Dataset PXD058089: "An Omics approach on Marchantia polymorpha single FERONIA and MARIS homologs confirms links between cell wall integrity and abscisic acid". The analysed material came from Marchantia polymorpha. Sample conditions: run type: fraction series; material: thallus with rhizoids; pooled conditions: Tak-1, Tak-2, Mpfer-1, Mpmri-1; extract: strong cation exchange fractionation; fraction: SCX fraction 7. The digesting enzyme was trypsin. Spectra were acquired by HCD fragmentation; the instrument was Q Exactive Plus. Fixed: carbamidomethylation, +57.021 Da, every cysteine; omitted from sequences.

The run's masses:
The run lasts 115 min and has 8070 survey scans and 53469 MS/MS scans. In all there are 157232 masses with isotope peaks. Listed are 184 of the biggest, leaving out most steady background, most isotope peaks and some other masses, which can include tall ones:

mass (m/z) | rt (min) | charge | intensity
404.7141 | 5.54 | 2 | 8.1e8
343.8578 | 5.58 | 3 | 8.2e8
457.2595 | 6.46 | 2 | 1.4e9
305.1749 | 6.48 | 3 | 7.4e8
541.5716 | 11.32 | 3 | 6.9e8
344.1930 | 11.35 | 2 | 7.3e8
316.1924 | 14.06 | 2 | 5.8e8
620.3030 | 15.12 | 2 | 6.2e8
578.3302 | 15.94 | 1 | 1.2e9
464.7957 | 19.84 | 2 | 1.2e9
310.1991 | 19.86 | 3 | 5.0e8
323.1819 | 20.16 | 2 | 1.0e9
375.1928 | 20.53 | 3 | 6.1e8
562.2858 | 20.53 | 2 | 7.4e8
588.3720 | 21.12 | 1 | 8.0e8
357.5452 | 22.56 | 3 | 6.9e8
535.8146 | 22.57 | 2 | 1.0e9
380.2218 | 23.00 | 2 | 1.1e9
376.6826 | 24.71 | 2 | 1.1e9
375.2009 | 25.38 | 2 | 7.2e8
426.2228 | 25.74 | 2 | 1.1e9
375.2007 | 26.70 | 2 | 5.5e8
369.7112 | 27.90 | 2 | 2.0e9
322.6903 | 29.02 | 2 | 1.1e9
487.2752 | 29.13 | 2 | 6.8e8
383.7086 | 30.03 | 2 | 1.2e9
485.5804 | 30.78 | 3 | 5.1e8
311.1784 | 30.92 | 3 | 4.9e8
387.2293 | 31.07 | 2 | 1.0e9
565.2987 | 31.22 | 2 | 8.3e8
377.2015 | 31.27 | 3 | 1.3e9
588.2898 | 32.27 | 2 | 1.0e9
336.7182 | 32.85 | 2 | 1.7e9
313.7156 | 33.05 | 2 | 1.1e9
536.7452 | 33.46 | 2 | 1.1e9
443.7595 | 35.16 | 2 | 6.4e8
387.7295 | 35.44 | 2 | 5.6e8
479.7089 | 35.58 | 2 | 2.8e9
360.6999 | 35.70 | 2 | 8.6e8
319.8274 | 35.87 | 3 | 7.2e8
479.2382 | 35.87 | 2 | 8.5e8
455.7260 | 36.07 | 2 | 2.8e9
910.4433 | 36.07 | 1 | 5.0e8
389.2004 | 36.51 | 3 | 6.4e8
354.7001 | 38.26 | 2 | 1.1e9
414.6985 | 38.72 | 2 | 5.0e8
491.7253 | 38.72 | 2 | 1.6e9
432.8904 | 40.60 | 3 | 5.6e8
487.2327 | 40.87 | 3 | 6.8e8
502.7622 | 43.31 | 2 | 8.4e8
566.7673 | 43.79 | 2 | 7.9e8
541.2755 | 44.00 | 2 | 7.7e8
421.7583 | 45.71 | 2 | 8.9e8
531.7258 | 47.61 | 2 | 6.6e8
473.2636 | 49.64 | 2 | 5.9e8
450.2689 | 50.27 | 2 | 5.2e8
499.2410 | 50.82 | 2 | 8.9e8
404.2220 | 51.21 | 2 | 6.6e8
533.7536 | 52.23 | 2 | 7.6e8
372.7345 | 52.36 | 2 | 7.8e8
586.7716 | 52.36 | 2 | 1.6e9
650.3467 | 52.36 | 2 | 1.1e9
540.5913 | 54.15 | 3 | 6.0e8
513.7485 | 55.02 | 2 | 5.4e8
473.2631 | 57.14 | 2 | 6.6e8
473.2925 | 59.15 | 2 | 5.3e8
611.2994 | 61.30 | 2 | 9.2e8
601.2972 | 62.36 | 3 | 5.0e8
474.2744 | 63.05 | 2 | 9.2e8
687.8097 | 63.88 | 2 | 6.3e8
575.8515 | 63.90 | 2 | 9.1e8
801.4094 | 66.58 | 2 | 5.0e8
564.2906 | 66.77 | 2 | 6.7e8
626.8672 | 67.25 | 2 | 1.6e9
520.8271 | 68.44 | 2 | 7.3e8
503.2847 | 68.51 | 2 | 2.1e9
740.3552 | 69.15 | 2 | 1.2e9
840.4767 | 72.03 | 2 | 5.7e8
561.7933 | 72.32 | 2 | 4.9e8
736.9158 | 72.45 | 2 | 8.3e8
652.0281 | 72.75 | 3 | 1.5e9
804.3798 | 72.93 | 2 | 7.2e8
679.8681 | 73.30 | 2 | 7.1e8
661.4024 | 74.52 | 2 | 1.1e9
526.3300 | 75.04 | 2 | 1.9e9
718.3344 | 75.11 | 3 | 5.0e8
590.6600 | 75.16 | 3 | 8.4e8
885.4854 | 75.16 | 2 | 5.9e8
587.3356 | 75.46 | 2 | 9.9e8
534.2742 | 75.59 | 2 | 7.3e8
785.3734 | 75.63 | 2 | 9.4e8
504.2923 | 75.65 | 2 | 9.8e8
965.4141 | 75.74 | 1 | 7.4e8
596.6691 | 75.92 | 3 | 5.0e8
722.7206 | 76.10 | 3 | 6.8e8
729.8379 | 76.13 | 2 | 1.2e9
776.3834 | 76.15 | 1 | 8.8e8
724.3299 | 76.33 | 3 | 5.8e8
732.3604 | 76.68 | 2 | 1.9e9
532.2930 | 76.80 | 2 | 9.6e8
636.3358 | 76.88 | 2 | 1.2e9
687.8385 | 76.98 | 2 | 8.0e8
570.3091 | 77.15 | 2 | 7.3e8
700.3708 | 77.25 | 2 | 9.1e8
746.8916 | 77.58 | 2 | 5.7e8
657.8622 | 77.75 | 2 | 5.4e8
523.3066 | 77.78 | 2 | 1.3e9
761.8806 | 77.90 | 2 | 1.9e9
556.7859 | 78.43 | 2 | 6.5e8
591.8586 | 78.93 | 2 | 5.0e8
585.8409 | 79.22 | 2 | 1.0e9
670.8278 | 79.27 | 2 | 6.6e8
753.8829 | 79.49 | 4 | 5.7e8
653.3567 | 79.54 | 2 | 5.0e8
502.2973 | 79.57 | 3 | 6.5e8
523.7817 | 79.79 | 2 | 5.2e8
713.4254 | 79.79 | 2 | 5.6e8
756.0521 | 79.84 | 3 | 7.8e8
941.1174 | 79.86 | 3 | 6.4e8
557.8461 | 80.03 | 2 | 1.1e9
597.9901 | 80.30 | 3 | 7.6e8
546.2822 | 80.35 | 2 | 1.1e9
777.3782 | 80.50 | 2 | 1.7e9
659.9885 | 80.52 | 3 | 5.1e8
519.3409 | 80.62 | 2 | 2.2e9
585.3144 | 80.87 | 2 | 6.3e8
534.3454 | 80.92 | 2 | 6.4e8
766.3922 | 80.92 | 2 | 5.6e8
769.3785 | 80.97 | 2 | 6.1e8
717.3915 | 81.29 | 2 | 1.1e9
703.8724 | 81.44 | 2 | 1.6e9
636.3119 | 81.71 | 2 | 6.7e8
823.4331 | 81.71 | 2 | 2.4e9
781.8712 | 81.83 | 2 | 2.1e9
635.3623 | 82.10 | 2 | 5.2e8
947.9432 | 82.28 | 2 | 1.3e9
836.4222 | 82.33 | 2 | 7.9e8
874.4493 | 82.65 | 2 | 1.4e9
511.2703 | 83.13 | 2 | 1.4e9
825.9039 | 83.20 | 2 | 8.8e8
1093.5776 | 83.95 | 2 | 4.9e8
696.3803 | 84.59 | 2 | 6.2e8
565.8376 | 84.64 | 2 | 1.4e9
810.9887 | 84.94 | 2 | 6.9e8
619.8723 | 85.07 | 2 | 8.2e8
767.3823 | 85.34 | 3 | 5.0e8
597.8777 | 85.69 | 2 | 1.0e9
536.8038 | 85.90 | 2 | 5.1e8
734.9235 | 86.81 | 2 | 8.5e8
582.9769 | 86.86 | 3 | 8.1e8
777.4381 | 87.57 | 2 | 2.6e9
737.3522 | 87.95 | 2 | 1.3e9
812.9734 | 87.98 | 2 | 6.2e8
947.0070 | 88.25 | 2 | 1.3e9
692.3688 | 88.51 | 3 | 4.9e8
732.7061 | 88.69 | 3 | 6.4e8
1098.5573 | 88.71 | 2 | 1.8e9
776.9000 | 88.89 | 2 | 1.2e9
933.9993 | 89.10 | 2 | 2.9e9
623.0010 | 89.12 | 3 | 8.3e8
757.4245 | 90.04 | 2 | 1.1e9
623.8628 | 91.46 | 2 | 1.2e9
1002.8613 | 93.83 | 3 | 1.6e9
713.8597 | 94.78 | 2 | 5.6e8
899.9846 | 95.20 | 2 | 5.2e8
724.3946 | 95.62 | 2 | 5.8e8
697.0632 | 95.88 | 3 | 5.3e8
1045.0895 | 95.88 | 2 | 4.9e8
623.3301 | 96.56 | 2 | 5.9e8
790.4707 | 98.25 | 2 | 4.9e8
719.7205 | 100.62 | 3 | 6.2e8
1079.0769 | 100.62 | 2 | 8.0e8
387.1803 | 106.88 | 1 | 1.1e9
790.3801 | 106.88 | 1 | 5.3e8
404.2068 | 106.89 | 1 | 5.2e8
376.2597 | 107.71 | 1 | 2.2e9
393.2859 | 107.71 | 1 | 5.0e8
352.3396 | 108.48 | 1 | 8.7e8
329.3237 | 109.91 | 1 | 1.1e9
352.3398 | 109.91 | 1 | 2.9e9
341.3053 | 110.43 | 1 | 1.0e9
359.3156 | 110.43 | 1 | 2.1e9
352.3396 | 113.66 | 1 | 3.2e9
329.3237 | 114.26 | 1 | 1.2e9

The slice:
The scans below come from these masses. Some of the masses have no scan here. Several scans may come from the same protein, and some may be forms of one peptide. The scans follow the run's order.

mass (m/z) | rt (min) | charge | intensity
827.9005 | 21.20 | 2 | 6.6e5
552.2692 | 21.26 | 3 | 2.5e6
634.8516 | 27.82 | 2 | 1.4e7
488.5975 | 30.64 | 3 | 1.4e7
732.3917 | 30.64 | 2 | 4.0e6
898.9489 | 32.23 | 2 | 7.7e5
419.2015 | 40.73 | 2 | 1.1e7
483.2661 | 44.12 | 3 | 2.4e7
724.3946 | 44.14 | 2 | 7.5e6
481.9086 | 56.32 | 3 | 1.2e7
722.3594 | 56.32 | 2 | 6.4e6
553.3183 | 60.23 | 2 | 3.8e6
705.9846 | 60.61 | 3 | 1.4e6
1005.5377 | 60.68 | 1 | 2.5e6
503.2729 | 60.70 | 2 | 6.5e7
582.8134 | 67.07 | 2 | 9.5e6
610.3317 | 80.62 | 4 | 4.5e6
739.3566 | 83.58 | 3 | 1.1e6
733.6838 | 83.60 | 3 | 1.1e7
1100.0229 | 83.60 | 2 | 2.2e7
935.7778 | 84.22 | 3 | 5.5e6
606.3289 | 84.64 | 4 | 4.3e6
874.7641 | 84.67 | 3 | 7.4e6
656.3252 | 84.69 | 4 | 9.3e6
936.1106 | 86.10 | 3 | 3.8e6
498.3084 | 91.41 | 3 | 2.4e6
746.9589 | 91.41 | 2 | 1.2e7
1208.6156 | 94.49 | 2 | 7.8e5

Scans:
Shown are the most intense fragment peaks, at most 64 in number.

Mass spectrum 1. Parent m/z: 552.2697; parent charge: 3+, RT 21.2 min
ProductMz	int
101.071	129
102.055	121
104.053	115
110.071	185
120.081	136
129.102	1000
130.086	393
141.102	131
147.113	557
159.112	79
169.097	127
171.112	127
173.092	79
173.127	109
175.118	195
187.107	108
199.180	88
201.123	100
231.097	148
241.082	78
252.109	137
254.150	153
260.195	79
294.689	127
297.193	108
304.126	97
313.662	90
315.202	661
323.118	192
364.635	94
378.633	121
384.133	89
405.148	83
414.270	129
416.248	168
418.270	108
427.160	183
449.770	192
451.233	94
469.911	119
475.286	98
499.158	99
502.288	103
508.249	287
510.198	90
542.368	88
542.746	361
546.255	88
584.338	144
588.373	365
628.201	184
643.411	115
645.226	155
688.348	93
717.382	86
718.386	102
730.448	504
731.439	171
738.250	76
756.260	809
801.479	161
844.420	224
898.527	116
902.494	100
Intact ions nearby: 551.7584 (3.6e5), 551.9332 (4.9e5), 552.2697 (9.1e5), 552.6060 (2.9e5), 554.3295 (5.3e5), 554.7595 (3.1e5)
ID: MDHDEQPASTKVPAK isolated at M+1 (confident)
Peak labels: 147.113 y1 | 315.202 y3 | 414.270 y4 | 542.368 y5 | 643.411 y6 | 730.448 y7 | 801.479 y8 | 898.527 y9 | 449.770 y9(2+) | 469.911 y13(3+) | 384.133 b3 | 499.158 b4 | 628.201 b5 | 756.260 b6 | 378.633 b6(2+) | 427.160 b7(2+) | 129.102 y1-H2O | 130.086 y1-NH3 | 201.123 y2-NH3 | 297.193 y3-H2O | 738.250 b6-H2O | 546.255 precursor-NH3(3+) | 141.102 int PA-CO | 169.097 int PA | 416.248 int STKV | 584.338 int PASTKV | 101.071 imm Q | 102.055 imm E | 104.053 imm M | 110.071 imm H

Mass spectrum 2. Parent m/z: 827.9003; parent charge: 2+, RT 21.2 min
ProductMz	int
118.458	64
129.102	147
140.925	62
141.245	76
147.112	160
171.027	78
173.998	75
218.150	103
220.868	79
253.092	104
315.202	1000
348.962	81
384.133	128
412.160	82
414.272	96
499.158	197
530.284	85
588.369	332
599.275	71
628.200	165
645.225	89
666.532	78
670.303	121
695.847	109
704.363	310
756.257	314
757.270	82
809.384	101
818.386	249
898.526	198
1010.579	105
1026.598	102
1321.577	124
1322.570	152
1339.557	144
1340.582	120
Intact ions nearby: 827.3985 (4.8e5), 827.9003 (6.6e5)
ID: MDHDEQPASTKVPAK isolated at M+1 (confident)
Peak labels: 147.112 y1 | 218.150 y2 | 315.202 y3 | 414.272 y4 | 898.526 y9 | 1026.598 y10 | 704.363 y13(2+) | 384.133 b3 | 499.158 b4 | 628.200 b5 | 756.257 b6 | 670.303 b12(2+) | 129.102 y1-H2O | 695.847 y13-NH3(2+) | 1321.577 b12-H2O | 1322.570 b12-NH3 | 818.386 precursor-H2O(2+) | 253.092 int DH

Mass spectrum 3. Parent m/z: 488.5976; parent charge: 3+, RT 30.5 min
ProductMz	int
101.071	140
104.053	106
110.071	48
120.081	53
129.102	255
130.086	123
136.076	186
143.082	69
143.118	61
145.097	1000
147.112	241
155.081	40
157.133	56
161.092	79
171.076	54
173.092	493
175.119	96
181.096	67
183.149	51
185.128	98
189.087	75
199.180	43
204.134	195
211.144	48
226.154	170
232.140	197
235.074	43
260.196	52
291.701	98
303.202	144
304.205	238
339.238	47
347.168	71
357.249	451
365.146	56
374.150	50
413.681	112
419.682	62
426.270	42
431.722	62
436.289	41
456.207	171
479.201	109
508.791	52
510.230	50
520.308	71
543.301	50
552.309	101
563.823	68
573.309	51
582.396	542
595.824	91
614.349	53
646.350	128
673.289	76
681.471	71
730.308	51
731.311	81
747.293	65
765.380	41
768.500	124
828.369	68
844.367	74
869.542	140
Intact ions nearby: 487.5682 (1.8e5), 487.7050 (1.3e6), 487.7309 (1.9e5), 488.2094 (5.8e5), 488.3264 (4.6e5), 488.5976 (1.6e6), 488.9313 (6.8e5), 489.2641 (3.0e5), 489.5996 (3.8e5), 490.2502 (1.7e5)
ID: TATSSM(ox)TSVPKPLK (confident)
Peak labels: 147.112 y1 | 260.196 y2 | 357.249 y3 | 582.396 y5 | 291.701 y5(2+) | 681.471 y6 | 768.500 y7 | 869.542 y8 | 508.791 y9(2+) | 552.309 y10(2+) | 595.824 y11(2+) | 646.350 y12(2+) | 173.092 b2 | 129.102 y1-H2O | 130.086 y1-NH3 | 339.238 y3-H2O | 426.270 y8-H2O(2+) | 520.308 y10-CH4SO(2+) | 543.301 y10-H2O(2+) | 563.823 y11-CH4SO(2+) | 614.349 y12-CH4SO(2+) | 155.081 b2-H2O | 145.097 a2 | 161.092 int TS-CO | 171.076 int TS-H2O | 183.149 int PL-CO | 189.087 int TS | 211.144 int PL | 226.154 int PK | 235.074 int SM(ox) | 436.289 int PKPL | 104.053 imm M

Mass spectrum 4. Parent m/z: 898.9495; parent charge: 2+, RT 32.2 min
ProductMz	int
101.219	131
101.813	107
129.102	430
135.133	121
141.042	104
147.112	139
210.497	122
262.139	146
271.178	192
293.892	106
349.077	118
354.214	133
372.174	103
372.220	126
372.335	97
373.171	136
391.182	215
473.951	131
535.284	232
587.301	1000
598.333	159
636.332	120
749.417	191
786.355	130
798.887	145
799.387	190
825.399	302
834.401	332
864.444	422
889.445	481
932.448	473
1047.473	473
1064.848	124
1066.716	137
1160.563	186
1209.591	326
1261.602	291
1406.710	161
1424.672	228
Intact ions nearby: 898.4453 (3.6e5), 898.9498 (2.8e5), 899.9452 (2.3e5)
ID: unknown

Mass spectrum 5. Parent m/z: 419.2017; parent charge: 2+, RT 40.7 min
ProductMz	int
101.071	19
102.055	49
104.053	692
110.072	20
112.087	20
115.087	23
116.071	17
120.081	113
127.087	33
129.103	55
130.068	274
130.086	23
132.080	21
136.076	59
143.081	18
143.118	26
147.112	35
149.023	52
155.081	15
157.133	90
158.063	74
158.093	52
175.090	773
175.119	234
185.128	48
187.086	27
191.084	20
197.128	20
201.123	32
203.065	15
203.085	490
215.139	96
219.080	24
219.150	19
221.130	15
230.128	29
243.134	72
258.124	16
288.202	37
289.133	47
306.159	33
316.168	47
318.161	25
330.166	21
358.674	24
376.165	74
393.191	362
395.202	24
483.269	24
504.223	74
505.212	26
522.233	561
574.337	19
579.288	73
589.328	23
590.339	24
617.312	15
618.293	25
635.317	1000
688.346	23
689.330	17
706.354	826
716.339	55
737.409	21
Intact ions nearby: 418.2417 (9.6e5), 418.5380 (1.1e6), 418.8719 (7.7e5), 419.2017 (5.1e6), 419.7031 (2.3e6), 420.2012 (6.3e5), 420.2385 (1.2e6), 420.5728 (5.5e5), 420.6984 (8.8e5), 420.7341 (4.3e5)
ID: MALESMR (confident)
Peak labels: 175.119 y1 | 306.159 y2 | 393.191 y3 | 522.233 y4 | 635.317 y5 | 318.161 y5(2+) | 706.354 y6 | 203.085 b2 | 316.168 b3 | 158.093 y1-NH3 | 289.133 y2-NH3 | 376.165 y3-NH3 | 504.223 y4-H2O | 505.212 y4-NH3 | 617.312 y5-H2O | 618.293 y5-NH3 | 688.346 y6-H2O | 689.330 y6-NH3 | 175.090 a2 | 157.133 int AL-CO | 185.128 int AL | 191.084 int SM-CO | 215.139 int LE-CO | 219.080 int SM | 243.134 int LE | 330.166 int LES | 102.055 imm E | 104.053 imm M | 112.087 imm R-NH3

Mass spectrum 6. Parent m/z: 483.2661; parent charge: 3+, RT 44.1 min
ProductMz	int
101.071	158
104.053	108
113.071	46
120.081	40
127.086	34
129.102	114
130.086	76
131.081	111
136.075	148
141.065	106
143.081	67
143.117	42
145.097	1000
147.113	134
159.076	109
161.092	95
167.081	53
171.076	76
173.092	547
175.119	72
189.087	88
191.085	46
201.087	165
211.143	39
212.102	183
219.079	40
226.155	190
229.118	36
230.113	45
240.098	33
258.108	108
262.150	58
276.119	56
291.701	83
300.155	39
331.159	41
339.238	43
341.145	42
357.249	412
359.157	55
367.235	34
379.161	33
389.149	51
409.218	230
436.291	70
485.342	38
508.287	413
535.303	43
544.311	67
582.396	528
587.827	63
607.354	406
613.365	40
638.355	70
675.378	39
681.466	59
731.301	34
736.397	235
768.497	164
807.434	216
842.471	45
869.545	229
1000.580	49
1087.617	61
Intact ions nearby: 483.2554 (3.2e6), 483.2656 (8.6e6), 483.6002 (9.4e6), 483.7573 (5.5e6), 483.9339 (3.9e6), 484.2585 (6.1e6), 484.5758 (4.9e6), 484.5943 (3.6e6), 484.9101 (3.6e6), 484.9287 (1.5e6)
Against scan 3, the neutral mass is about 15.99 Da lighter. Shared peaks include scan 3's b2, y1, y3, y5, y5(2+), y6, y7 and y8. Shifted by that mass, divided by the ion's charge: that scan's y10(2+) to 544.311, y11(2+) to 587.827, y12(2+) to 638.355.
ID: TATSSMTSVPKPLK (confident)
Peak labels: 147.113 y1 | 357.249 y3 | 485.342 y4 | 582.396 y5 | 291.701 y5(2+) | 681.466 y6 | 768.497 y7 | 869.545 y8 | 1000.580 y9 | 1087.617 y10 | 544.311 y10(2+) | 587.827 y11(2+) | 638.355 y12(2+) | 173.092 b2 | 129.102 y1-H2O | 130.086 y1-NH3 | 339.238 y3-H2O | 535.303 y10-H2O(2+) | 145.097 a2 | 161.092 int TS-CO | 171.076 int TS-H2O | 189.087 int TS | 191.085 int SM-CO | 211.143 int PL | 219.079 int SM | 226.155 int PK | 258.108 int TSS-H2O | 276.119 int TSS | 436.291 int PKPL | 104.053 imm M
Probably co-isolated: GTAEVVFSR, charge 2, m/z 483.26; its peaks: 159.076 b2 | 175.119 y1 | 230.113 b3 | 262.150 y2 | 359.157 b4 | 409.218 y3 | 508.287 y4 | 607.354 y5 | 736.397 y6 | 807.434 y7

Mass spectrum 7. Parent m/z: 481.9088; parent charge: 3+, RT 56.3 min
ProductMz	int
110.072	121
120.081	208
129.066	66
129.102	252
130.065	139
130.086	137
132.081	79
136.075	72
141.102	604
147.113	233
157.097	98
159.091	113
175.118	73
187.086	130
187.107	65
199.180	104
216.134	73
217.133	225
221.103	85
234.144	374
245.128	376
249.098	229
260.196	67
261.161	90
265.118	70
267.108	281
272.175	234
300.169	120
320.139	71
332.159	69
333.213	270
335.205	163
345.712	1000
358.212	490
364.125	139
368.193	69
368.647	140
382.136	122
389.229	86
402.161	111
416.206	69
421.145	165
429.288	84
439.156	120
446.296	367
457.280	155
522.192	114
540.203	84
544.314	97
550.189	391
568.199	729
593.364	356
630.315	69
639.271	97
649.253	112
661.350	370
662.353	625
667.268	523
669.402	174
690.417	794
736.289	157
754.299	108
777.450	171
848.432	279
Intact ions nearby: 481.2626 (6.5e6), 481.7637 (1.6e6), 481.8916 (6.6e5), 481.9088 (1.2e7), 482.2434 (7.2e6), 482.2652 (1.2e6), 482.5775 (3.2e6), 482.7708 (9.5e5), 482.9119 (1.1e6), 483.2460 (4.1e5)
ID: EHDGEVSPFLVSK (confident)
Peak labels: 147.113 y1 | 234.144 y2 | 333.213 y3 | 446.296 y4 | 593.364 y5 | 690.417 y6 | 345.712 y6(2+) | 777.450 y7 | 389.229 y7(2+) | 267.108 b2 | 382.136 b3 | 439.156 b4 | 568.199 b5 | 667.268 b6 | 754.299 b7 | 129.102 y1-H2O | 130.086 y1-NH3 | 216.134 y2-H2O | 249.098 b2-H2O | 364.125 b3-H2O | 421.145 b4-H2O | 550.189 b5-H2O | 649.253 b6-H2O | 736.289 b7-H2O | 368.647 b7-H2O(2+) | 540.203 a5 | 639.271 a6 | 187.107 int VS | 217.133 int PF-CO | 245.128 int PF | 261.161 int FL | 332.159 int SPF | 358.212 int PFL | 457.280 int PFLV | 544.314 int PFLVS | 110.072 imm H | 120.081 imm F

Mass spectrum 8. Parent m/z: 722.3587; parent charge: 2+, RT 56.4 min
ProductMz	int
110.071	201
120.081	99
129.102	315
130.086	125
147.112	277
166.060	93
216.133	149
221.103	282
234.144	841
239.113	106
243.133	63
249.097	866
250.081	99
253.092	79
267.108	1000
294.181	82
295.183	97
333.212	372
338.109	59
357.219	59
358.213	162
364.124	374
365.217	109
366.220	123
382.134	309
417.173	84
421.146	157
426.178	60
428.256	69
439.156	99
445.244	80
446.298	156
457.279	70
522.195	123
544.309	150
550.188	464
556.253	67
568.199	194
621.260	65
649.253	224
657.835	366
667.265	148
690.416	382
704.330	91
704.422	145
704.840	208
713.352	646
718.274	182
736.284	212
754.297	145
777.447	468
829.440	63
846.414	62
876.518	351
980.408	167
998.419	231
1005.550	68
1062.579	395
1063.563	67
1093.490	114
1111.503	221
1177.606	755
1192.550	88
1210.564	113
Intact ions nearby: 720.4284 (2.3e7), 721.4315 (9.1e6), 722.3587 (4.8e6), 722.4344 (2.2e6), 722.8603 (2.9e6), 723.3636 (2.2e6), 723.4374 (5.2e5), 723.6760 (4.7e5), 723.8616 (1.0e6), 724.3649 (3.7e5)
The same neutral mass as scan 7, at another charge and at about the same time. The peaks in common include scan 7's b6, b7, y1, y2, y3, y4, y6 and y7.
ID: EHDGEVSPFLVSK (confident)
Peak labels: 147.112 y1 | 234.144 y2 | 333.212 y3 | 446.298 y4 | 690.416 y6 | 777.447 y7 | 876.518 y8 | 1005.550 y9 | 1062.579 y10 | 1177.606 y11 | 657.835 y12(2+) | 267.108 b2 | 382.134 b3 | 439.156 b4 | 568.199 b5 | 667.265 b6 | 754.297 b7 | 426.178 b8(2+) | 998.419 b9 | 1111.503 b10 | 556.253 b10(2+) | 1210.564 b11 | 129.102 y1-H2O | 130.086 y1-NH3 | 216.133 y2-H2O | 249.097 b2-H2O | 364.124 b3-H2O | 421.146 b4-H2O | 550.188 b5-H2O | 649.253 b6-H2O | 736.284 b7-H2O | 417.173 b8-H2O(2+) | 980.408 b9-H2O | 1093.490 b10-H2O | 1192.550 b11-H2O | 239.113 a2 | 713.352 precursor-H2O(2+) | 253.092 int HD | 358.213 int PFL | 445.244 int SPFL | 457.279 int PFLV | 544.309 int PFLVS | 110.071 imm H | 120.081 imm F

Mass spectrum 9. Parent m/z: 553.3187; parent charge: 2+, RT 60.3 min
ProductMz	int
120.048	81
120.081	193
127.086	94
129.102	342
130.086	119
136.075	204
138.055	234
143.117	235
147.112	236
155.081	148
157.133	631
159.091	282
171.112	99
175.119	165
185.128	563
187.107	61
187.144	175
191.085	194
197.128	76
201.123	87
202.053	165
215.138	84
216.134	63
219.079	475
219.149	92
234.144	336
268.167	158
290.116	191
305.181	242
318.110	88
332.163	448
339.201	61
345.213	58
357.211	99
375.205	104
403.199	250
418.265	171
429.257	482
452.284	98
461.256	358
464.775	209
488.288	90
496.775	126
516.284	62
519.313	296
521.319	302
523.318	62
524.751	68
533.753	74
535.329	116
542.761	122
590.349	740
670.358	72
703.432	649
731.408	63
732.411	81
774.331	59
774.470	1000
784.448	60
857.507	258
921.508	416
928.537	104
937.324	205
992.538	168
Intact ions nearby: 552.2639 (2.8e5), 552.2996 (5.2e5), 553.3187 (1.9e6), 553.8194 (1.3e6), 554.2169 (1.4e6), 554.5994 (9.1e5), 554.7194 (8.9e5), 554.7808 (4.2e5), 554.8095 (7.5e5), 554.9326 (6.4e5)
ID: LAM(ox)ALATLASK (confident)
Peak labels: 147.112 y1 | 234.144 y2 | 305.181 y3 | 418.265 y4 | 519.313 y5 | 590.349 y6 | 703.432 y7 | 774.470 y8 | 921.508 y9 | 461.256 y9(2+) | 992.538 y10 | 496.775 y10(2+) | 185.128 b2 | 332.163 b3 | 403.199 b4 | 516.284 b5 | 129.102 y1-H2O | 130.086 y1-NH3 | 216.134 y2-H2O | 857.507 y9-CH4SO | 429.257 y9-CH4SO(2+) | 464.775 y10-CH4SO(2+) | 268.167 b3-CH4SO | 339.201 b4-CH4SO | 452.284 b5-CH4SO | 670.358 b7-H2O | 157.133 a2 | 375.205 a4 | 488.288 a5 | 521.319 precursor-CH4SO(2+) | 187.144 int TL-CO | 191.085 int AM(ox)-CO | 197.128 int TL-H2O | 215.138 int TL | 219.079 int AM(ox) | 290.116 int AM(ox)A | 357.211 int ALAT

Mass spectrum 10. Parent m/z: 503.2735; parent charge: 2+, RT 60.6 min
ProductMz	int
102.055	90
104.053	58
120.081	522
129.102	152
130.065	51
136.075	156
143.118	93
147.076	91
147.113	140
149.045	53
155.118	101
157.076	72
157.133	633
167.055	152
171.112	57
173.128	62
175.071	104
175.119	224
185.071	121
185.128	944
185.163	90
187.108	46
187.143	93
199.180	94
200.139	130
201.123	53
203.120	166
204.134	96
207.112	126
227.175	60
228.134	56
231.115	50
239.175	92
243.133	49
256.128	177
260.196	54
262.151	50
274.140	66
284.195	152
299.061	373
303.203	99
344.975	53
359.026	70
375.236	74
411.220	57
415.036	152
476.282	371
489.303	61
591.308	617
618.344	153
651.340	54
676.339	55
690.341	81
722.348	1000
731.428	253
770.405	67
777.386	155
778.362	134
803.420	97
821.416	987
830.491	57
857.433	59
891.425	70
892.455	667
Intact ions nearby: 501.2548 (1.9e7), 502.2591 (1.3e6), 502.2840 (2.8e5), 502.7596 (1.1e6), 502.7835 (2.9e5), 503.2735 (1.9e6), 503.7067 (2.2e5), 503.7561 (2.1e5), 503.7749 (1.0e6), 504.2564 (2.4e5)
ID: IAVMDTLSR (confident)
Peak labels: 175.119 y1 | 262.151 y2 | 375.236 y3 | 476.282 y4 | 591.308 y5 | 722.348 y6 | 821.416 y7 | 892.455 y8 | 185.128 b2 | 284.195 b3 | 157.133 a2 | 143.118 int AV-CO | 171.112 int AV | 173.128 int LS-CO | 201.123 int LS | 203.120 int VM-CO | 231.115 int VM | 104.053 imm M

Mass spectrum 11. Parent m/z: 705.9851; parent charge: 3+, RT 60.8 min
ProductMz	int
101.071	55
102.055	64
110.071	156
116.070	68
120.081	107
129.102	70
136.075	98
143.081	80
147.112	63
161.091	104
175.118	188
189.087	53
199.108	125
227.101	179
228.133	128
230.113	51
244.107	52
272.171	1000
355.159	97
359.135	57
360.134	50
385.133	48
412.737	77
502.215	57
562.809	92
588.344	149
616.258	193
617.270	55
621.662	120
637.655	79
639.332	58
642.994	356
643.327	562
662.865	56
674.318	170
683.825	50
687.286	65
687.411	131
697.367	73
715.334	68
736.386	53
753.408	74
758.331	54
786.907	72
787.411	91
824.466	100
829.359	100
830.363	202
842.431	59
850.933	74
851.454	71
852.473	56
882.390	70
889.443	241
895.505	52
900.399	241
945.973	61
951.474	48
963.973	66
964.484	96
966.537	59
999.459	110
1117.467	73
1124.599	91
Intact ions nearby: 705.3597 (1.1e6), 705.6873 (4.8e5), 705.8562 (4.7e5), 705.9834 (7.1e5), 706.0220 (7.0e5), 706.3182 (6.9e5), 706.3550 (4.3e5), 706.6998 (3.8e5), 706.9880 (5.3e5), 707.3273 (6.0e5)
ID: EFMAHAAAAVGTEDVNDDPR (confident)
Peak labels: 175.118 y1 | 272.171 y2 | 715.334 y6 | 830.363 y7 | 1117.467 y10 | 616.258 b5 | 687.286 b6 | 758.331 b7 | 829.359 b8 | 900.399 b9 | 999.459 b10 | 882.390 b9-H2O | 102.055 a1 | 228.133 int AVG | 110.071 imm H | 120.081 imm F

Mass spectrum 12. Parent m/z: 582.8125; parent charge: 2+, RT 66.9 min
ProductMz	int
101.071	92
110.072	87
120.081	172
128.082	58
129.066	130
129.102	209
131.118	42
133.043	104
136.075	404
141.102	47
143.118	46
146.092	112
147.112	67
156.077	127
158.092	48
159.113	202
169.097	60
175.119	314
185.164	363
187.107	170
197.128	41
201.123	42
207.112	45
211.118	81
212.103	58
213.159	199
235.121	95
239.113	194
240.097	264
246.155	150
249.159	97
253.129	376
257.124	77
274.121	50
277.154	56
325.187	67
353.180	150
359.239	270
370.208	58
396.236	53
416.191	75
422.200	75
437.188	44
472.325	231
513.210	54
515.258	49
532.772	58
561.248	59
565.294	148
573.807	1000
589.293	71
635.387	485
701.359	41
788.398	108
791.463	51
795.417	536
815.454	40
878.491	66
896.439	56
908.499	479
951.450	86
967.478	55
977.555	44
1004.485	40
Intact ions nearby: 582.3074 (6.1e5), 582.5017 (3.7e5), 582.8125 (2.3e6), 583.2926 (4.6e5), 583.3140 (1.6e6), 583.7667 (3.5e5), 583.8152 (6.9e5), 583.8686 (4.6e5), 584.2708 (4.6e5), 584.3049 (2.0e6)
ID: QQLCYILAR (confident)
Peak labels: 175.119 y1 | 246.155 y2 | 359.239 y3 | 472.325 y4 | 635.387 y5 | 795.417 y6 | 908.499 y7 | 257.124 b2 | 370.208 b3 | 158.092 y1-NH3 | 239.113 b2-H2O | 240.097 b2-NH3 | 353.180 b3-NH3 | 513.210 b4-NH3 | 101.071 a1 | 573.807 precursor-H2O(2+) | 249.159 int YI-CO | 274.121 int LC | 277.154 int YI | 133.043 imm C(cam) | 136.075 imm Y

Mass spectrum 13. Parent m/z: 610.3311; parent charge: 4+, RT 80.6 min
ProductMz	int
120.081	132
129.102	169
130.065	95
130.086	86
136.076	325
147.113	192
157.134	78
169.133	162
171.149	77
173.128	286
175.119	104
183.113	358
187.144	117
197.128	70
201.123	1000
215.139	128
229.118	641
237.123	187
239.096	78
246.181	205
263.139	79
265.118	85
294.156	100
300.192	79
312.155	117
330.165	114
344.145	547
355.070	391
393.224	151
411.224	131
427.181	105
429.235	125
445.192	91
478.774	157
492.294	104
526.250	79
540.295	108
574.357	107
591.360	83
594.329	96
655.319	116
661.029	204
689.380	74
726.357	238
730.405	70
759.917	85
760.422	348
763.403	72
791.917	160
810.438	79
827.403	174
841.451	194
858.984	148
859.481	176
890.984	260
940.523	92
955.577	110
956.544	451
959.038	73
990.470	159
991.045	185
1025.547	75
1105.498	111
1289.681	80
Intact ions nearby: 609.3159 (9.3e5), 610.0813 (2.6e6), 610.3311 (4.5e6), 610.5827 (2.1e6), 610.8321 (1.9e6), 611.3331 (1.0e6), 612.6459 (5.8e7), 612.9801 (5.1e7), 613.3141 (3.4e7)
ID: LDDITVVVGHVVSM(ox)PVADKAEVK isolated at M+1 (confident)
Peak labels: 147.113 y1 | 246.181 y2 | 574.357 y5 | 689.380 y6 | 760.422 y7 | 859.481 y8 | 956.544 y9 | 478.774 y9(2+) | 1289.681 y12 | 763.403 y14(2+) | 791.917 y15(2+) | 841.451 y16(2+) | 890.984 y17(2+) | 594.329 y17(3+) | 940.523 y18(2+) | 991.045 y19(2+) | 661.029 y19(3+) | 229.118 b2 | 344.145 b3 | 129.102 y1-H2O | 130.086 y1-NH3 | 429.235 y4-NH3 | 759.917 y15-CH4SO(2+) | 858.984 y17-CH4SO(2+) | 959.038 y19-CH4SO(2+) | 201.123 a2 | 169.133 int PV-CO | 187.144 int IT-CO | 197.128 int PV | 215.139 int IT | 294.156 int VGH | 300.192 int TVV | 312.155 int DIT-H2O | 330.165 int DIT | 393.224 int VVGH | 445.192 int DDIT

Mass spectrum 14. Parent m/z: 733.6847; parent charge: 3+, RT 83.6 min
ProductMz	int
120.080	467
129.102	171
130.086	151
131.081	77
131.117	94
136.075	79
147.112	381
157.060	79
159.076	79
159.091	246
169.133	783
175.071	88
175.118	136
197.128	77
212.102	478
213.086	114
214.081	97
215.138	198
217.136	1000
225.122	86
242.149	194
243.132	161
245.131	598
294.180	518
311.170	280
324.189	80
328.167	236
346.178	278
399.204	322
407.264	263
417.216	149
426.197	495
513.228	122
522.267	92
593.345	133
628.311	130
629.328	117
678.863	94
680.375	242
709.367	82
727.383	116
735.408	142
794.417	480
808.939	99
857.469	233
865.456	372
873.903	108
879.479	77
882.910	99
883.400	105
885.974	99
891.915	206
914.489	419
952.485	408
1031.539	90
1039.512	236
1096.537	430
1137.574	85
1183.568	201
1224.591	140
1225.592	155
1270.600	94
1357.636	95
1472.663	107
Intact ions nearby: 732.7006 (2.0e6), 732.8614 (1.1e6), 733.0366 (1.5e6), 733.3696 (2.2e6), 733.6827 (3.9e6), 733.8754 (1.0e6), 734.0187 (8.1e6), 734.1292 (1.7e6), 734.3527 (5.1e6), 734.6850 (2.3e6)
ID: LMTAPNVDSSSGSSANSWLFK (confident)
Peak labels: 147.112 y1 | 294.180 y2 | 407.264 y3 | 593.345 y4 | 680.375 y5 | 794.417 y6 | 865.456 y7 | 952.485 y8 | 1039.512 y9 | 1096.537 y10 | 1183.568 y11 | 1270.600 y12 | 1357.636 y13 | 1472.663 y14 | 891.915 y17(2+) | 245.131 b2 | 346.178 b3 | 417.216 b4 | 628.311 b6 | 727.383 b7 | 129.102 y1-H2O | 130.086 y1-NH3 | 882.910 y17-H2O(2+) | 883.400 y17-NH3(2+) | 328.167 b3-H2O | 399.204 b4-H2O | 709.367 b7-H2O | 217.136 a2 | 131.081 int SA-CO | 157.060 int SS-H2O | 159.076 int SA | 175.071 int SS | 212.102 int PN | 311.170 int PNV | 426.197 int PNVD | 513.228 int PNVDS | 120.080 imm F | 159.091 imm W

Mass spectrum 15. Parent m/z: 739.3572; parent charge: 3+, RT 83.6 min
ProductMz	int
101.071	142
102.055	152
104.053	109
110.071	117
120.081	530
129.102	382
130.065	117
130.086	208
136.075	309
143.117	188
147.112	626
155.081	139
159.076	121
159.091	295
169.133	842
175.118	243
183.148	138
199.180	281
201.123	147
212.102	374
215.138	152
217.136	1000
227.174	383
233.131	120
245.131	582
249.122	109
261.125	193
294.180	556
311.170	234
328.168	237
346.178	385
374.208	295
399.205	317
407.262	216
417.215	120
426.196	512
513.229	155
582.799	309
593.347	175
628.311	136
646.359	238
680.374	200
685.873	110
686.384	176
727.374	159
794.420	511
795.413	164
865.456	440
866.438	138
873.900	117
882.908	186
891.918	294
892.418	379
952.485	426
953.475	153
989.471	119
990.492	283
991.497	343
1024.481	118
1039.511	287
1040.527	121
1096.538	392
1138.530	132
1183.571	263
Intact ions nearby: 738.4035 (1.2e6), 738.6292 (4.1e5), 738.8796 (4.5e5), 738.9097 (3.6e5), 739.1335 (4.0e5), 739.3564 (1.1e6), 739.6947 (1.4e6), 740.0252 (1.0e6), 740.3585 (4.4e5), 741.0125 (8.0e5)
ID: LMTAP(ox)NVDSSSGSSANSWLFK isolated at M+1 (fairly confident)
Peak labels: 147.112 y1 | 294.180 y2 | 407.262 y3 | 593.347 y4 | 680.374 y5 | 794.420 y6 | 865.456 y7 | 952.485 y8 | 1039.511 y9 | 1096.538 y10 | 1183.571 y11 | 245.131 b2 | 346.178 b3 | 417.215 b4 | 129.102 y1-H2O | 130.086 y1-NH3 | 328.168 b3-H2O | 399.205 b4-H2O | 217.136 a2 | 159.076 int SA | 104.053 imm M | 120.081 imm F | 159.091 imm W

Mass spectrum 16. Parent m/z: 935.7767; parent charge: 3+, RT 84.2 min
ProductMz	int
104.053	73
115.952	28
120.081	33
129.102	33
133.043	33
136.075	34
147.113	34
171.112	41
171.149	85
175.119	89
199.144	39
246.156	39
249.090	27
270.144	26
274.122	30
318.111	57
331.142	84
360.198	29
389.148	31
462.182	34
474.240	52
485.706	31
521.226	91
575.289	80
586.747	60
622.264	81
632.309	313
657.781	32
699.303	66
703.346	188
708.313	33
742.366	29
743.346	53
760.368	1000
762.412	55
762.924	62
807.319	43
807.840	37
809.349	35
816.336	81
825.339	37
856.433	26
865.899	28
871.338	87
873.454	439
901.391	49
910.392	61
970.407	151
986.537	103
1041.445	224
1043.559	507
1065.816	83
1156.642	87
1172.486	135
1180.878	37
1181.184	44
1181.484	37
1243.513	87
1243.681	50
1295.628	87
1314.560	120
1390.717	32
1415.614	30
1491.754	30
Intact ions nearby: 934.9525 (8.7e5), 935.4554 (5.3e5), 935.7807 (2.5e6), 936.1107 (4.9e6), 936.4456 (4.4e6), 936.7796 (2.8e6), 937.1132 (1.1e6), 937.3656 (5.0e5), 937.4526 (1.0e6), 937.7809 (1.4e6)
ID: LSHDSDSEVAMAATM(ox)SLGLIGAGTNNAR (confident)
Peak labels: 175.119 y1 | 246.156 y2 | 360.198 y3 | 474.240 y4 | 575.289 y5 | 632.309 y6 | 703.346 y7 | 760.368 y8 | 873.454 y9 | 986.537 y10 | 1043.559 y11 | 1156.642 y12 | 1243.681 y13 | 1390.717 y14 | 1491.754 y15 | 871.338 b8 | 970.407 b9 | 485.706 b9(2+) | 1041.445 b10 | 521.226 b10(2+) | 1172.486 b11 | 586.747 b11(2+) | 1243.513 b12 | 622.264 b12(2+) | 1314.560 b13 | 657.781 b13(2+) | 1415.614 b14 | 708.313 b14(2+) | 825.339 b16(2+) | 910.392 b18(2+) | 743.346 y8-NH3 | 856.433 y9-NH3 | 699.303 b14-H2O(2+) | 816.336 b16-H2O(2+) | 901.391 b18-H2O(2+) | 171.112 int VA | 249.090 int TM(ox) | 274.122 int AMA | 104.053 imm M

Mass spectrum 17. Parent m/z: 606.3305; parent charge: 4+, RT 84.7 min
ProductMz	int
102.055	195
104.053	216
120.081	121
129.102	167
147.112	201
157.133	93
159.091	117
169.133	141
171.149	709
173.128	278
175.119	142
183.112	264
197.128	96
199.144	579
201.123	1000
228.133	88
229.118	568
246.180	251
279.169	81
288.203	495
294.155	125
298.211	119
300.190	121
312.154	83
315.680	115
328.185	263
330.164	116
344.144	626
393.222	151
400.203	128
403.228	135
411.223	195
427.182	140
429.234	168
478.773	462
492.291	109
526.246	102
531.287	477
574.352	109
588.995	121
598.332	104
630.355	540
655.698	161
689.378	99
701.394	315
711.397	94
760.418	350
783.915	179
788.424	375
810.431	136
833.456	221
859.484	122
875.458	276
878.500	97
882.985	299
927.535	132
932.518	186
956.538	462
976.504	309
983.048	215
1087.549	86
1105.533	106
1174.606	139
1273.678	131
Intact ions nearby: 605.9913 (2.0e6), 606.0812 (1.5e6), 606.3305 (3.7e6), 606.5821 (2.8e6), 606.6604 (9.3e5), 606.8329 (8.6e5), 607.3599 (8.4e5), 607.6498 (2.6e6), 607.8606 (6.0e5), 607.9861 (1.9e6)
ID: LDDITVVVGHVVSMPVADKAEVK isolated at M+1 (confident)
Peak labels: 147.112 y1 | 246.180 y2 | 574.352 y5 | 689.378 y6 | 760.418 y7 | 859.484 y8 | 956.538 y9 | 478.773 y9(2+) | 1174.606 y11 | 1273.678 y12 | 783.915 y15(2+) | 833.456 y16(2+) | 882.985 y17(2+) | 588.995 y17(3+) | 932.518 y18(2+) | 983.048 y19(2+) | 655.698 y19(3+) | 229.118 b2 | 344.144 b3 | 129.102 y1-H2O | 429.234 y4-NH3 | 279.169 y5-NH3(2+) | 201.123 a2 | 169.133 int PV-CO | 171.149 int VV-CO | 197.128 int PV | 199.144 int VV | 294.155 int VGH | 298.211 int VVV | 300.190 int TVV | 312.154 int DIT-H2O | 330.164 int DIT | 393.222 int VVGH | 102.055 imm E | 104.053 imm M

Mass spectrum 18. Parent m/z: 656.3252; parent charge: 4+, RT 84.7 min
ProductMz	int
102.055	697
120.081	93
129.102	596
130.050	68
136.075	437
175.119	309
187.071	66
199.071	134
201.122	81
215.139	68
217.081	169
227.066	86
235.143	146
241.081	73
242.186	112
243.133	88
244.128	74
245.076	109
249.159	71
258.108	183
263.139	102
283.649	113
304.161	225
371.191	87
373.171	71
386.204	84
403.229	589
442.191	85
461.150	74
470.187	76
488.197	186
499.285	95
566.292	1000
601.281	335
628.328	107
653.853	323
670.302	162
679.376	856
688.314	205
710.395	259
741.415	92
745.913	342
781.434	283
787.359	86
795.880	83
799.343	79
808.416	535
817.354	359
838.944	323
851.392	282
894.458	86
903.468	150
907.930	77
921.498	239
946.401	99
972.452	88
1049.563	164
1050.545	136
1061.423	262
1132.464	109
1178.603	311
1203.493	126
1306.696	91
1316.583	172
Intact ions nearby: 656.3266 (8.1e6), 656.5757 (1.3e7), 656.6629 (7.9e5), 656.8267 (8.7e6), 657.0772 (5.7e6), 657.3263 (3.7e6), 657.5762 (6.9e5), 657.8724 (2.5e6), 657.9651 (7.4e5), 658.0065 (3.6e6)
ID: KDEDLSEEDAALKEQLELYVER (confident)
Peak labels: 175.119 y1 | 304.161 y2 | 403.229 y3 | 566.292 y4 | 283.649 y4(2+) | 679.376 y5 | 808.416 y6 | 921.498 y7 | 1049.563 y8 | 1178.603 y9 | 1306.696 y10 | 653.853 y10(2+) | 710.395 y11(2+) | 745.913 y12(2+) | 781.434 y13(2+) | 838.944 y14(2+) | 903.468 y15(2+) | 244.128 b2 | 373.171 b3 | 488.197 b4 | 601.281 b5 | 688.314 b6 | 817.354 b7 | 946.401 b8 | 1061.423 b9 | 1132.464 b10 | 1203.493 b11 | 1316.583 b12 | 787.359 b14(2+) | 851.392 b15(2+) | 907.930 b16(2+) | 972.452 b17(2+) | 386.204 y3-NH3 | 894.458 y15-H2O(2+) | 470.187 b4-H2O | 670.302 b6-H2O | 799.343 b7-H2O | 187.071 int DA | 199.071 int SE-H2O | 201.122 int LS | 215.139 int LE-CO | 217.081 int SE | 227.066 int DE-H2O | 235.143 int YV-CO | 242.186 int LK | 243.133 int LE | 245.076 int DE | 258.108 int EQ | 263.139 int YV | 371.191 int EQL | 461.150 int SEED | 499.285 int LKEQ | 102.055 imm E | 136.075 imm Y

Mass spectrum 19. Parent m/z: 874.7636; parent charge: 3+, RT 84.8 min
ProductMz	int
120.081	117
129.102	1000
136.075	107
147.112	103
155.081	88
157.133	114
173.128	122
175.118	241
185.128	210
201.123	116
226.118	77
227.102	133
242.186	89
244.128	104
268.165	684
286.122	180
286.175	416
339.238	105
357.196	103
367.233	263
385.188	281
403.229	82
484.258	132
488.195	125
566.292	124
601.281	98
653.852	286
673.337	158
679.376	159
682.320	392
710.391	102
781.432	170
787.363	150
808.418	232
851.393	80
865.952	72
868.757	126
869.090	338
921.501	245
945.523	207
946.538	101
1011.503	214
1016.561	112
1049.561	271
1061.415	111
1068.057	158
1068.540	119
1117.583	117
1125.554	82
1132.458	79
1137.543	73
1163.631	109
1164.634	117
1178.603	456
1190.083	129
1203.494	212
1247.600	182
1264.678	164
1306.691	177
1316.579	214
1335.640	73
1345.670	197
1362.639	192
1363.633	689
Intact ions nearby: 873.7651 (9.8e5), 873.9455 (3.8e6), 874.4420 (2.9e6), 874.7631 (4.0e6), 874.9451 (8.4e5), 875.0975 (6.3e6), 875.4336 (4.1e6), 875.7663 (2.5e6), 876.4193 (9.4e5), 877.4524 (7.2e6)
The same neutral mass as scan 18, in a different charge state and at about the same time. Shared peaks include scan 18's y6, y7, y8, y9, y10, y10(2+), y11(2+) and y13(2+).
ID: KDEDLSEEDAALKEQLELYVER (confident)
Peak labels: 175.118 y1 | 403.229 y3 | 566.292 y4 | 679.376 y5 | 808.418 y6 | 921.501 y7 | 1049.561 y8 | 1178.603 y9 | 1306.691 y10 | 653.852 y10(2+) | 710.391 y11(2+) | 781.432 y13(2+) | 1011.503 y17(2+) | 1125.554 y19(2+) | 1190.083 y20(2+) | 1247.600 y21(2+) | 244.128 b2 | 488.195 b4 | 601.281 b5 | 1061.415 b9 | 1132.458 b10 | 1203.494 b11 | 1316.579 b12 | 787.363 b14(2+) | 851.393 b15(2+) | 226.118 b2-H2O | 227.102 b2-NH3 | 868.757 precursor-H2O(3+) | 869.090 precursor-NH3(3+) | 157.133 int AL-CO | 173.128 int LS-CO | 185.128 int AL | 201.123 int LS | 242.186 int LK | 136.075 imm Y

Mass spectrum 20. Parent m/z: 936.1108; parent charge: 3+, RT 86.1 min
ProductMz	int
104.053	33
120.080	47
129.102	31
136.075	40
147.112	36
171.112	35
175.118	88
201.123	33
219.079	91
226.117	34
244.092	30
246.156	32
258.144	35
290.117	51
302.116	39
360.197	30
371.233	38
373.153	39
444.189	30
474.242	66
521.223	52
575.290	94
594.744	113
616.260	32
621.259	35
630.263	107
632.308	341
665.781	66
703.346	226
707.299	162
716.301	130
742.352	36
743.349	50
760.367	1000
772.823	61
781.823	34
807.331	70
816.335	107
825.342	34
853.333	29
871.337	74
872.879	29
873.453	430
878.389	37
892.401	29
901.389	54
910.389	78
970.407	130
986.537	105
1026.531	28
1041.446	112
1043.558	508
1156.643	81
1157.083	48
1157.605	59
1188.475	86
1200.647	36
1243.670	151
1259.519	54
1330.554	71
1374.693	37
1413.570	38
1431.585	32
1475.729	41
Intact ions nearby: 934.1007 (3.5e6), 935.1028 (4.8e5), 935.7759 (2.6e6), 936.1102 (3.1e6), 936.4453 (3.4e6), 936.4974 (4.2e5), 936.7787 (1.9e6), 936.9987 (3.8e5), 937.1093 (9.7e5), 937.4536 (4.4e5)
ID: LSHDSDSEVAM(ox)AATMSLGLIGAGTNNAR isolated at M+1 (confident)
Peak labels: 175.118 y1 | 246.156 y2 | 360.197 y3 | 474.242 y4 | 575.290 y5 | 632.308 y6 | 703.346 y7 | 760.367 y8 | 873.453 y9 | 986.537 y10 | 1043.558 y11 | 1156.643 y12 | 1243.670 y13 | 201.123 b2 | 871.337 b8 | 970.407 b9 | 1041.446 b10 | 521.223 b10(2+) | 1188.475 b11 | 594.744 b11(2+) | 1259.519 b12 | 630.263 b12(2+) | 1330.554 b13 | 665.781 b13(2+) | 716.301 b14(2+) | 781.823 b15(2+) | 825.342 b16(2+) | 910.389 b18(2+) | 742.352 y8-H2O | 743.349 y8-NH3 | 1026.531 y11-NH3 | 853.333 b8-H2O | 621.259 b12-H2O(2+) | 707.299 b14-H2O(2+) | 772.823 b15-H2O(2+) | 816.335 b16-H2O(2+) | 872.879 b17-H2O(2+) | 901.389 b18-H2O(2+) | 171.112 int VA | 219.079 int AM(ox) | 258.144 int SLG | 290.117 int AM(ox)A | 104.053 imm M

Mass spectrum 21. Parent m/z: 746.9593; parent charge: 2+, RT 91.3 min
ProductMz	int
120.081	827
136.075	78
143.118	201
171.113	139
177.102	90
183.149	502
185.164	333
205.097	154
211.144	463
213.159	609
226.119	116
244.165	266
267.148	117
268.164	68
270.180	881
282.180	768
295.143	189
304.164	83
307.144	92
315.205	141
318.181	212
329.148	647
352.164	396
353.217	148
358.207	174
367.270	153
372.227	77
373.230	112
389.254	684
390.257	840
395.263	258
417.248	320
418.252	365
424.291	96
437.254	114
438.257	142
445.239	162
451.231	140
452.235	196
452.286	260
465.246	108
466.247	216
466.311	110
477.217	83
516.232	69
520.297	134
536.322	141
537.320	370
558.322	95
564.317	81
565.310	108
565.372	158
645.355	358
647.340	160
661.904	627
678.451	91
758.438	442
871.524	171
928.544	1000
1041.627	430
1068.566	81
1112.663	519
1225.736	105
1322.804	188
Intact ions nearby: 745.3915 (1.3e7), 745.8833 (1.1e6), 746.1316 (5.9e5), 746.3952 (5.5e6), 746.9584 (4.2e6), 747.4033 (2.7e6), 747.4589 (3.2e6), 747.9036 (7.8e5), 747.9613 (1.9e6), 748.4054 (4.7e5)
ID: AVPLALGILSISNPK (confident)
Peak labels: 244.165 y2 | 358.207 y3 | 445.239 y4 | 558.322 y5 | 645.355 y6 | 758.438 y7 | 871.524 y8 | 928.544 y9 | 1041.627 y10 | 1112.663 y11 | 1322.804 y13 | 661.904 y13(2+) | 171.113 b2 | 268.164 b3 | 452.286 b5 | 565.372 b6 | 143.118 a2 | 424.291 a5 | 282.180 int PLA | 395.263 int PLAL

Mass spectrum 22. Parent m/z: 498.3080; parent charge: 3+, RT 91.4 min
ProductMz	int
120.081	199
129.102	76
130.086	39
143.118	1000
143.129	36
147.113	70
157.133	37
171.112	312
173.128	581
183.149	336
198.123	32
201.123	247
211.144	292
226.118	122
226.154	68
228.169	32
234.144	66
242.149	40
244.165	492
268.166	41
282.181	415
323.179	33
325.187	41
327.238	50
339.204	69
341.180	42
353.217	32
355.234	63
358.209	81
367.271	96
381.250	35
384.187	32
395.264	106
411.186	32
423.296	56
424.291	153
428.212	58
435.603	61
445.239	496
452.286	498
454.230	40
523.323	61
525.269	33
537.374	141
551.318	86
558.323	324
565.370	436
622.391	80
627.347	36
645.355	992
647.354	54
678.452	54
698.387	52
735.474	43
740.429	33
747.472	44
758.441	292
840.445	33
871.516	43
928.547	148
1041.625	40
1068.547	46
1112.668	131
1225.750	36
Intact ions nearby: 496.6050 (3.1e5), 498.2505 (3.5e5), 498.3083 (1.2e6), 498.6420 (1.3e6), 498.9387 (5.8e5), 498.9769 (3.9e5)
The same neutral mass as scan 21, in a different charge state and at about the same time. Shared peaks include that scan's y4, y5, y6, y7, y8, y9, y10 and y11.
ID: AVPLALGILSISNPK (confident)
Peak labels: 147.113 y1 | 244.165 y2 | 358.209 y3 | 445.239 y4 | 558.323 y5 | 645.355 y6 | 323.179 y6(2+) | 758.441 y7 | 871.516 y8 | 928.547 y9 | 1041.625 y10 | 1112.668 y11 | 1225.750 y12 | 171.112 b2 | 268.166 b3 | 381.250 b4 | 452.286 b5 | 565.370 b6 | 622.391 b7 | 735.474 b8 | 129.102 y1-H2O | 130.086 y1-NH3 | 226.154 y2-H2O | 341.180 y3-NH3 | 428.212 y4-NH3 | 627.347 y6-H2O | 740.429 y7-H2O | 143.118 a2 | 424.291 a5 | 537.374 a6 | 173.128 int LS-CO | 183.149 int PL-CO | 201.123 int LS | 211.144 int PL | 242.149 int ALG | 282.181 int PLA | 355.234 int LALG | 395.264 int PLAL

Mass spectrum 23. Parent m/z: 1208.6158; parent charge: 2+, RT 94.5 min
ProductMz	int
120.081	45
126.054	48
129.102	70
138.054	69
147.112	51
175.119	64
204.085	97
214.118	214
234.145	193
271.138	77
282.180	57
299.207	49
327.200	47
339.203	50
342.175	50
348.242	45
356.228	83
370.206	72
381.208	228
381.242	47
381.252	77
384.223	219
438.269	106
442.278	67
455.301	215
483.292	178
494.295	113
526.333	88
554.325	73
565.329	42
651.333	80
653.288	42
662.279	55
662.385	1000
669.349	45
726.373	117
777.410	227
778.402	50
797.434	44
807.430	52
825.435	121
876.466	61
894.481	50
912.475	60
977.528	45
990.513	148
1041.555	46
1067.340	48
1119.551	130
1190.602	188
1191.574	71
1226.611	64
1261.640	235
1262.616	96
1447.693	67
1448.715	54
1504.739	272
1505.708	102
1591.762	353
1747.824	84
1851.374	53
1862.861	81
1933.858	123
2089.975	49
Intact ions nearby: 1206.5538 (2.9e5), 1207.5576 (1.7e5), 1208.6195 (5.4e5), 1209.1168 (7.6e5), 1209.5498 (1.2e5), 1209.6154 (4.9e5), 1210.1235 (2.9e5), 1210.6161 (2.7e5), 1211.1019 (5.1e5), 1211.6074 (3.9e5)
ID: GGVLGVADGVSGWAAENVDPALFSK (confident)
Peak labels: 147.112 y1 | 234.145 y2 | 381.208 y3 | 494.295 y4 | 565.329 y5 | 662.385 y6 | 777.410 y7 | 876.466 y8 | 990.513 y9 | 1119.551 y10 | 1190.602 y11 | 1261.640 y12 | 1447.693 y13 | 1504.739 y14 | 1591.762 y15 | 1747.824 y17 | 1862.861 y18 | 2089.975 y21 | 214.118 b3 | 327.200 b4 | 384.223 b5 | 483.292 b6 | 554.325 b7 | 669.349 b8 | 726.373 b9 | 825.435 b10 | 912.475 b11 | 1226.611 b14 | 129.102 y1-H2O | 651.333 b8-H2O | 807.430 b10-H2O | 894.481 b11-H2O | 299.207 a4 | 356.228 a5 | 526.333 a7 | 282.180 int PAL | 120.081 imm F

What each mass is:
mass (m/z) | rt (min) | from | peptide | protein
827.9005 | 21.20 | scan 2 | MDHDEQPASTKVPAK isolated at M+1 | 26S proteasome non-ATPase regulatory subunit 2 homolog (A0AAF6BFT4)
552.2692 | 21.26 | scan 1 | MDHDEQPASTKVPAK isolated at M+1 | 26S proteasome non-ATPase regulatory subunit 2 homolog (A0AAF6BFT4)
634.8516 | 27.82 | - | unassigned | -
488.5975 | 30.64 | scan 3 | TATSSM(ox)TSVPKPLK | 26S proteasome non-ATPase regulatory subunit 2 homolog (A0AAF6BFT4)
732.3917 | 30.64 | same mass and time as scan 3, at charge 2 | TATSSM(ox)TSVPKPLK | 26S proteasome non-ATPase regulatory subunit 2 homolog (A0AAF6BFT4)
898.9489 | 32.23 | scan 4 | unassigned | -
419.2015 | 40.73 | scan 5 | MALESMR | 26S proteasome non-ATPase regulatory subunit 2 homolog (A0AAF6BFT4)
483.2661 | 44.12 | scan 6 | TATSSMTSVPKPLK | 26S proteasome non-ATPase regulatory subunit 2 homolog (A0AAF6BFT4)
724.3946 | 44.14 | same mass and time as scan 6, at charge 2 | TATSSMTSVPKPLK | 26S proteasome non-ATPase regulatory subunit 2 homolog (A0AAF6BFT4)
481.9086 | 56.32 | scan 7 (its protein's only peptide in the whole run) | EHDGEVSPFLVSK | Rab5-interacting protein (A0A176VRP4) (rests on one peptide)
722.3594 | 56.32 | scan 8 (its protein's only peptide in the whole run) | EHDGEVSPFLVSK | Rab5-interacting protein (A0A176VRP4) (rests on one peptide)
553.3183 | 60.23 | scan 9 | LAM(ox)ALATLASK | Protein phosphatase (A0A176W658)
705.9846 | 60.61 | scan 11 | EFMAHAAAAVGTEDVNDDPR | Protein phosphatase (A0A176W658)
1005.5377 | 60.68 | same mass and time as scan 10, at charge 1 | IAVMDTLSR | 26S proteasome non-ATPase regulatory subunit 2 homolog (A0AAF6BFT4)
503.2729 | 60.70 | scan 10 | IAVMDTLSR | 26S proteasome non-ATPase regulatory subunit 2 homolog (A0AAF6BFT4)
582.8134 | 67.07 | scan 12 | QQLCYILAR | 26S proteasome non-ATPase regulatory subunit 2 homolog (A0AAF6BFT4)
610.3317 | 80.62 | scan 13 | LDDITVVVGHVVSM(ox)PVADKAEVK isolated at M+1 | Protein phosphatase (A0A176W658)
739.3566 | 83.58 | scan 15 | LMTAP(ox)NVDSSSGSSANSWLFK isolated at M+1 | 26S proteasome non-ATPase regulatory subunit 2 homolog (A0AAF6BFT4)
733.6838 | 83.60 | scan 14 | LMTAPNVDSSSGSSANSWLFK | 26S proteasome non-ATPase regulatory subunit 2 homolog (A0AAF6BFT4)
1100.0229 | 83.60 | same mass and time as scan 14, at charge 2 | LMTAPNVDSSSGSSANSWLFK | 26S proteasome non-ATPase regulatory subunit 2 homolog (A0AAF6BFT4)
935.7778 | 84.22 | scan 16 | LSHDSDSEVAMAATM(ox)SLGLIGAGTNNAR | 26S proteasome non-ATPase regulatory subunit 2 homolog (A0AAF6BFT4)
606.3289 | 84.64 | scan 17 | LDDITVVVGHVVSMPVADKAEVK isolated at M+1 | Protein phosphatase (A0A176W658)
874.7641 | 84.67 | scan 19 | KDEDLSEEDAALKEQLELYVER | 26S proteasome non-ATPase regulatory subunit 2 homolog (A0AAF6BFT4)
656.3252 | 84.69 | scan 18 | KDEDLSEEDAALKEQLELYVER | 26S proteasome non-ATPase regulatory subunit 2 homolog (A0AAF6BFT4)
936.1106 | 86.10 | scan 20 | LSHDSDSEVAM(ox)AATMSLGLIGAGTNNAR isolated at M+1 | 26S proteasome non-ATPase regulatory subunit 2 homolog (A0AAF6BFT4)
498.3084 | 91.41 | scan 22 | AVPLALGILSISNPK | 26S proteasome non-ATPase regulatory subunit 2 homolog (A0AAF6BFT4)
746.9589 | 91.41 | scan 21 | AVPLALGILSISNPK | 26S proteasome non-ATPase regulatory subunit 2 homolog (A0AAF6BFT4)
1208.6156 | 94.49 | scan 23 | GGVLGVADGVSGWAAENVDPALFSK | Protein phosphatase (A0A176W658)

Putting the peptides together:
- Scans 1, 2, 3, 5, 6, 10, 12, 14, 15, 16, 18, 19, 20, 21 and 22: 9 peptides of 26S proteasome non-ATPase regulatory subunit 2 homolog (Mp_5g07110, A0AAF6BFT4). These scans cover residues 15-29, 42-63, 74-80, 85-98, 294-302, 395-415 and 680-731 of its 904 residues.
- Scans 9, 11, 13, 17 and 23: 4 peptides of Protein phosphatase (AXG93_2175s1520, A0A176W658). These scans cover residues 271-315, 437-447 and 485-507 of its 561 residues.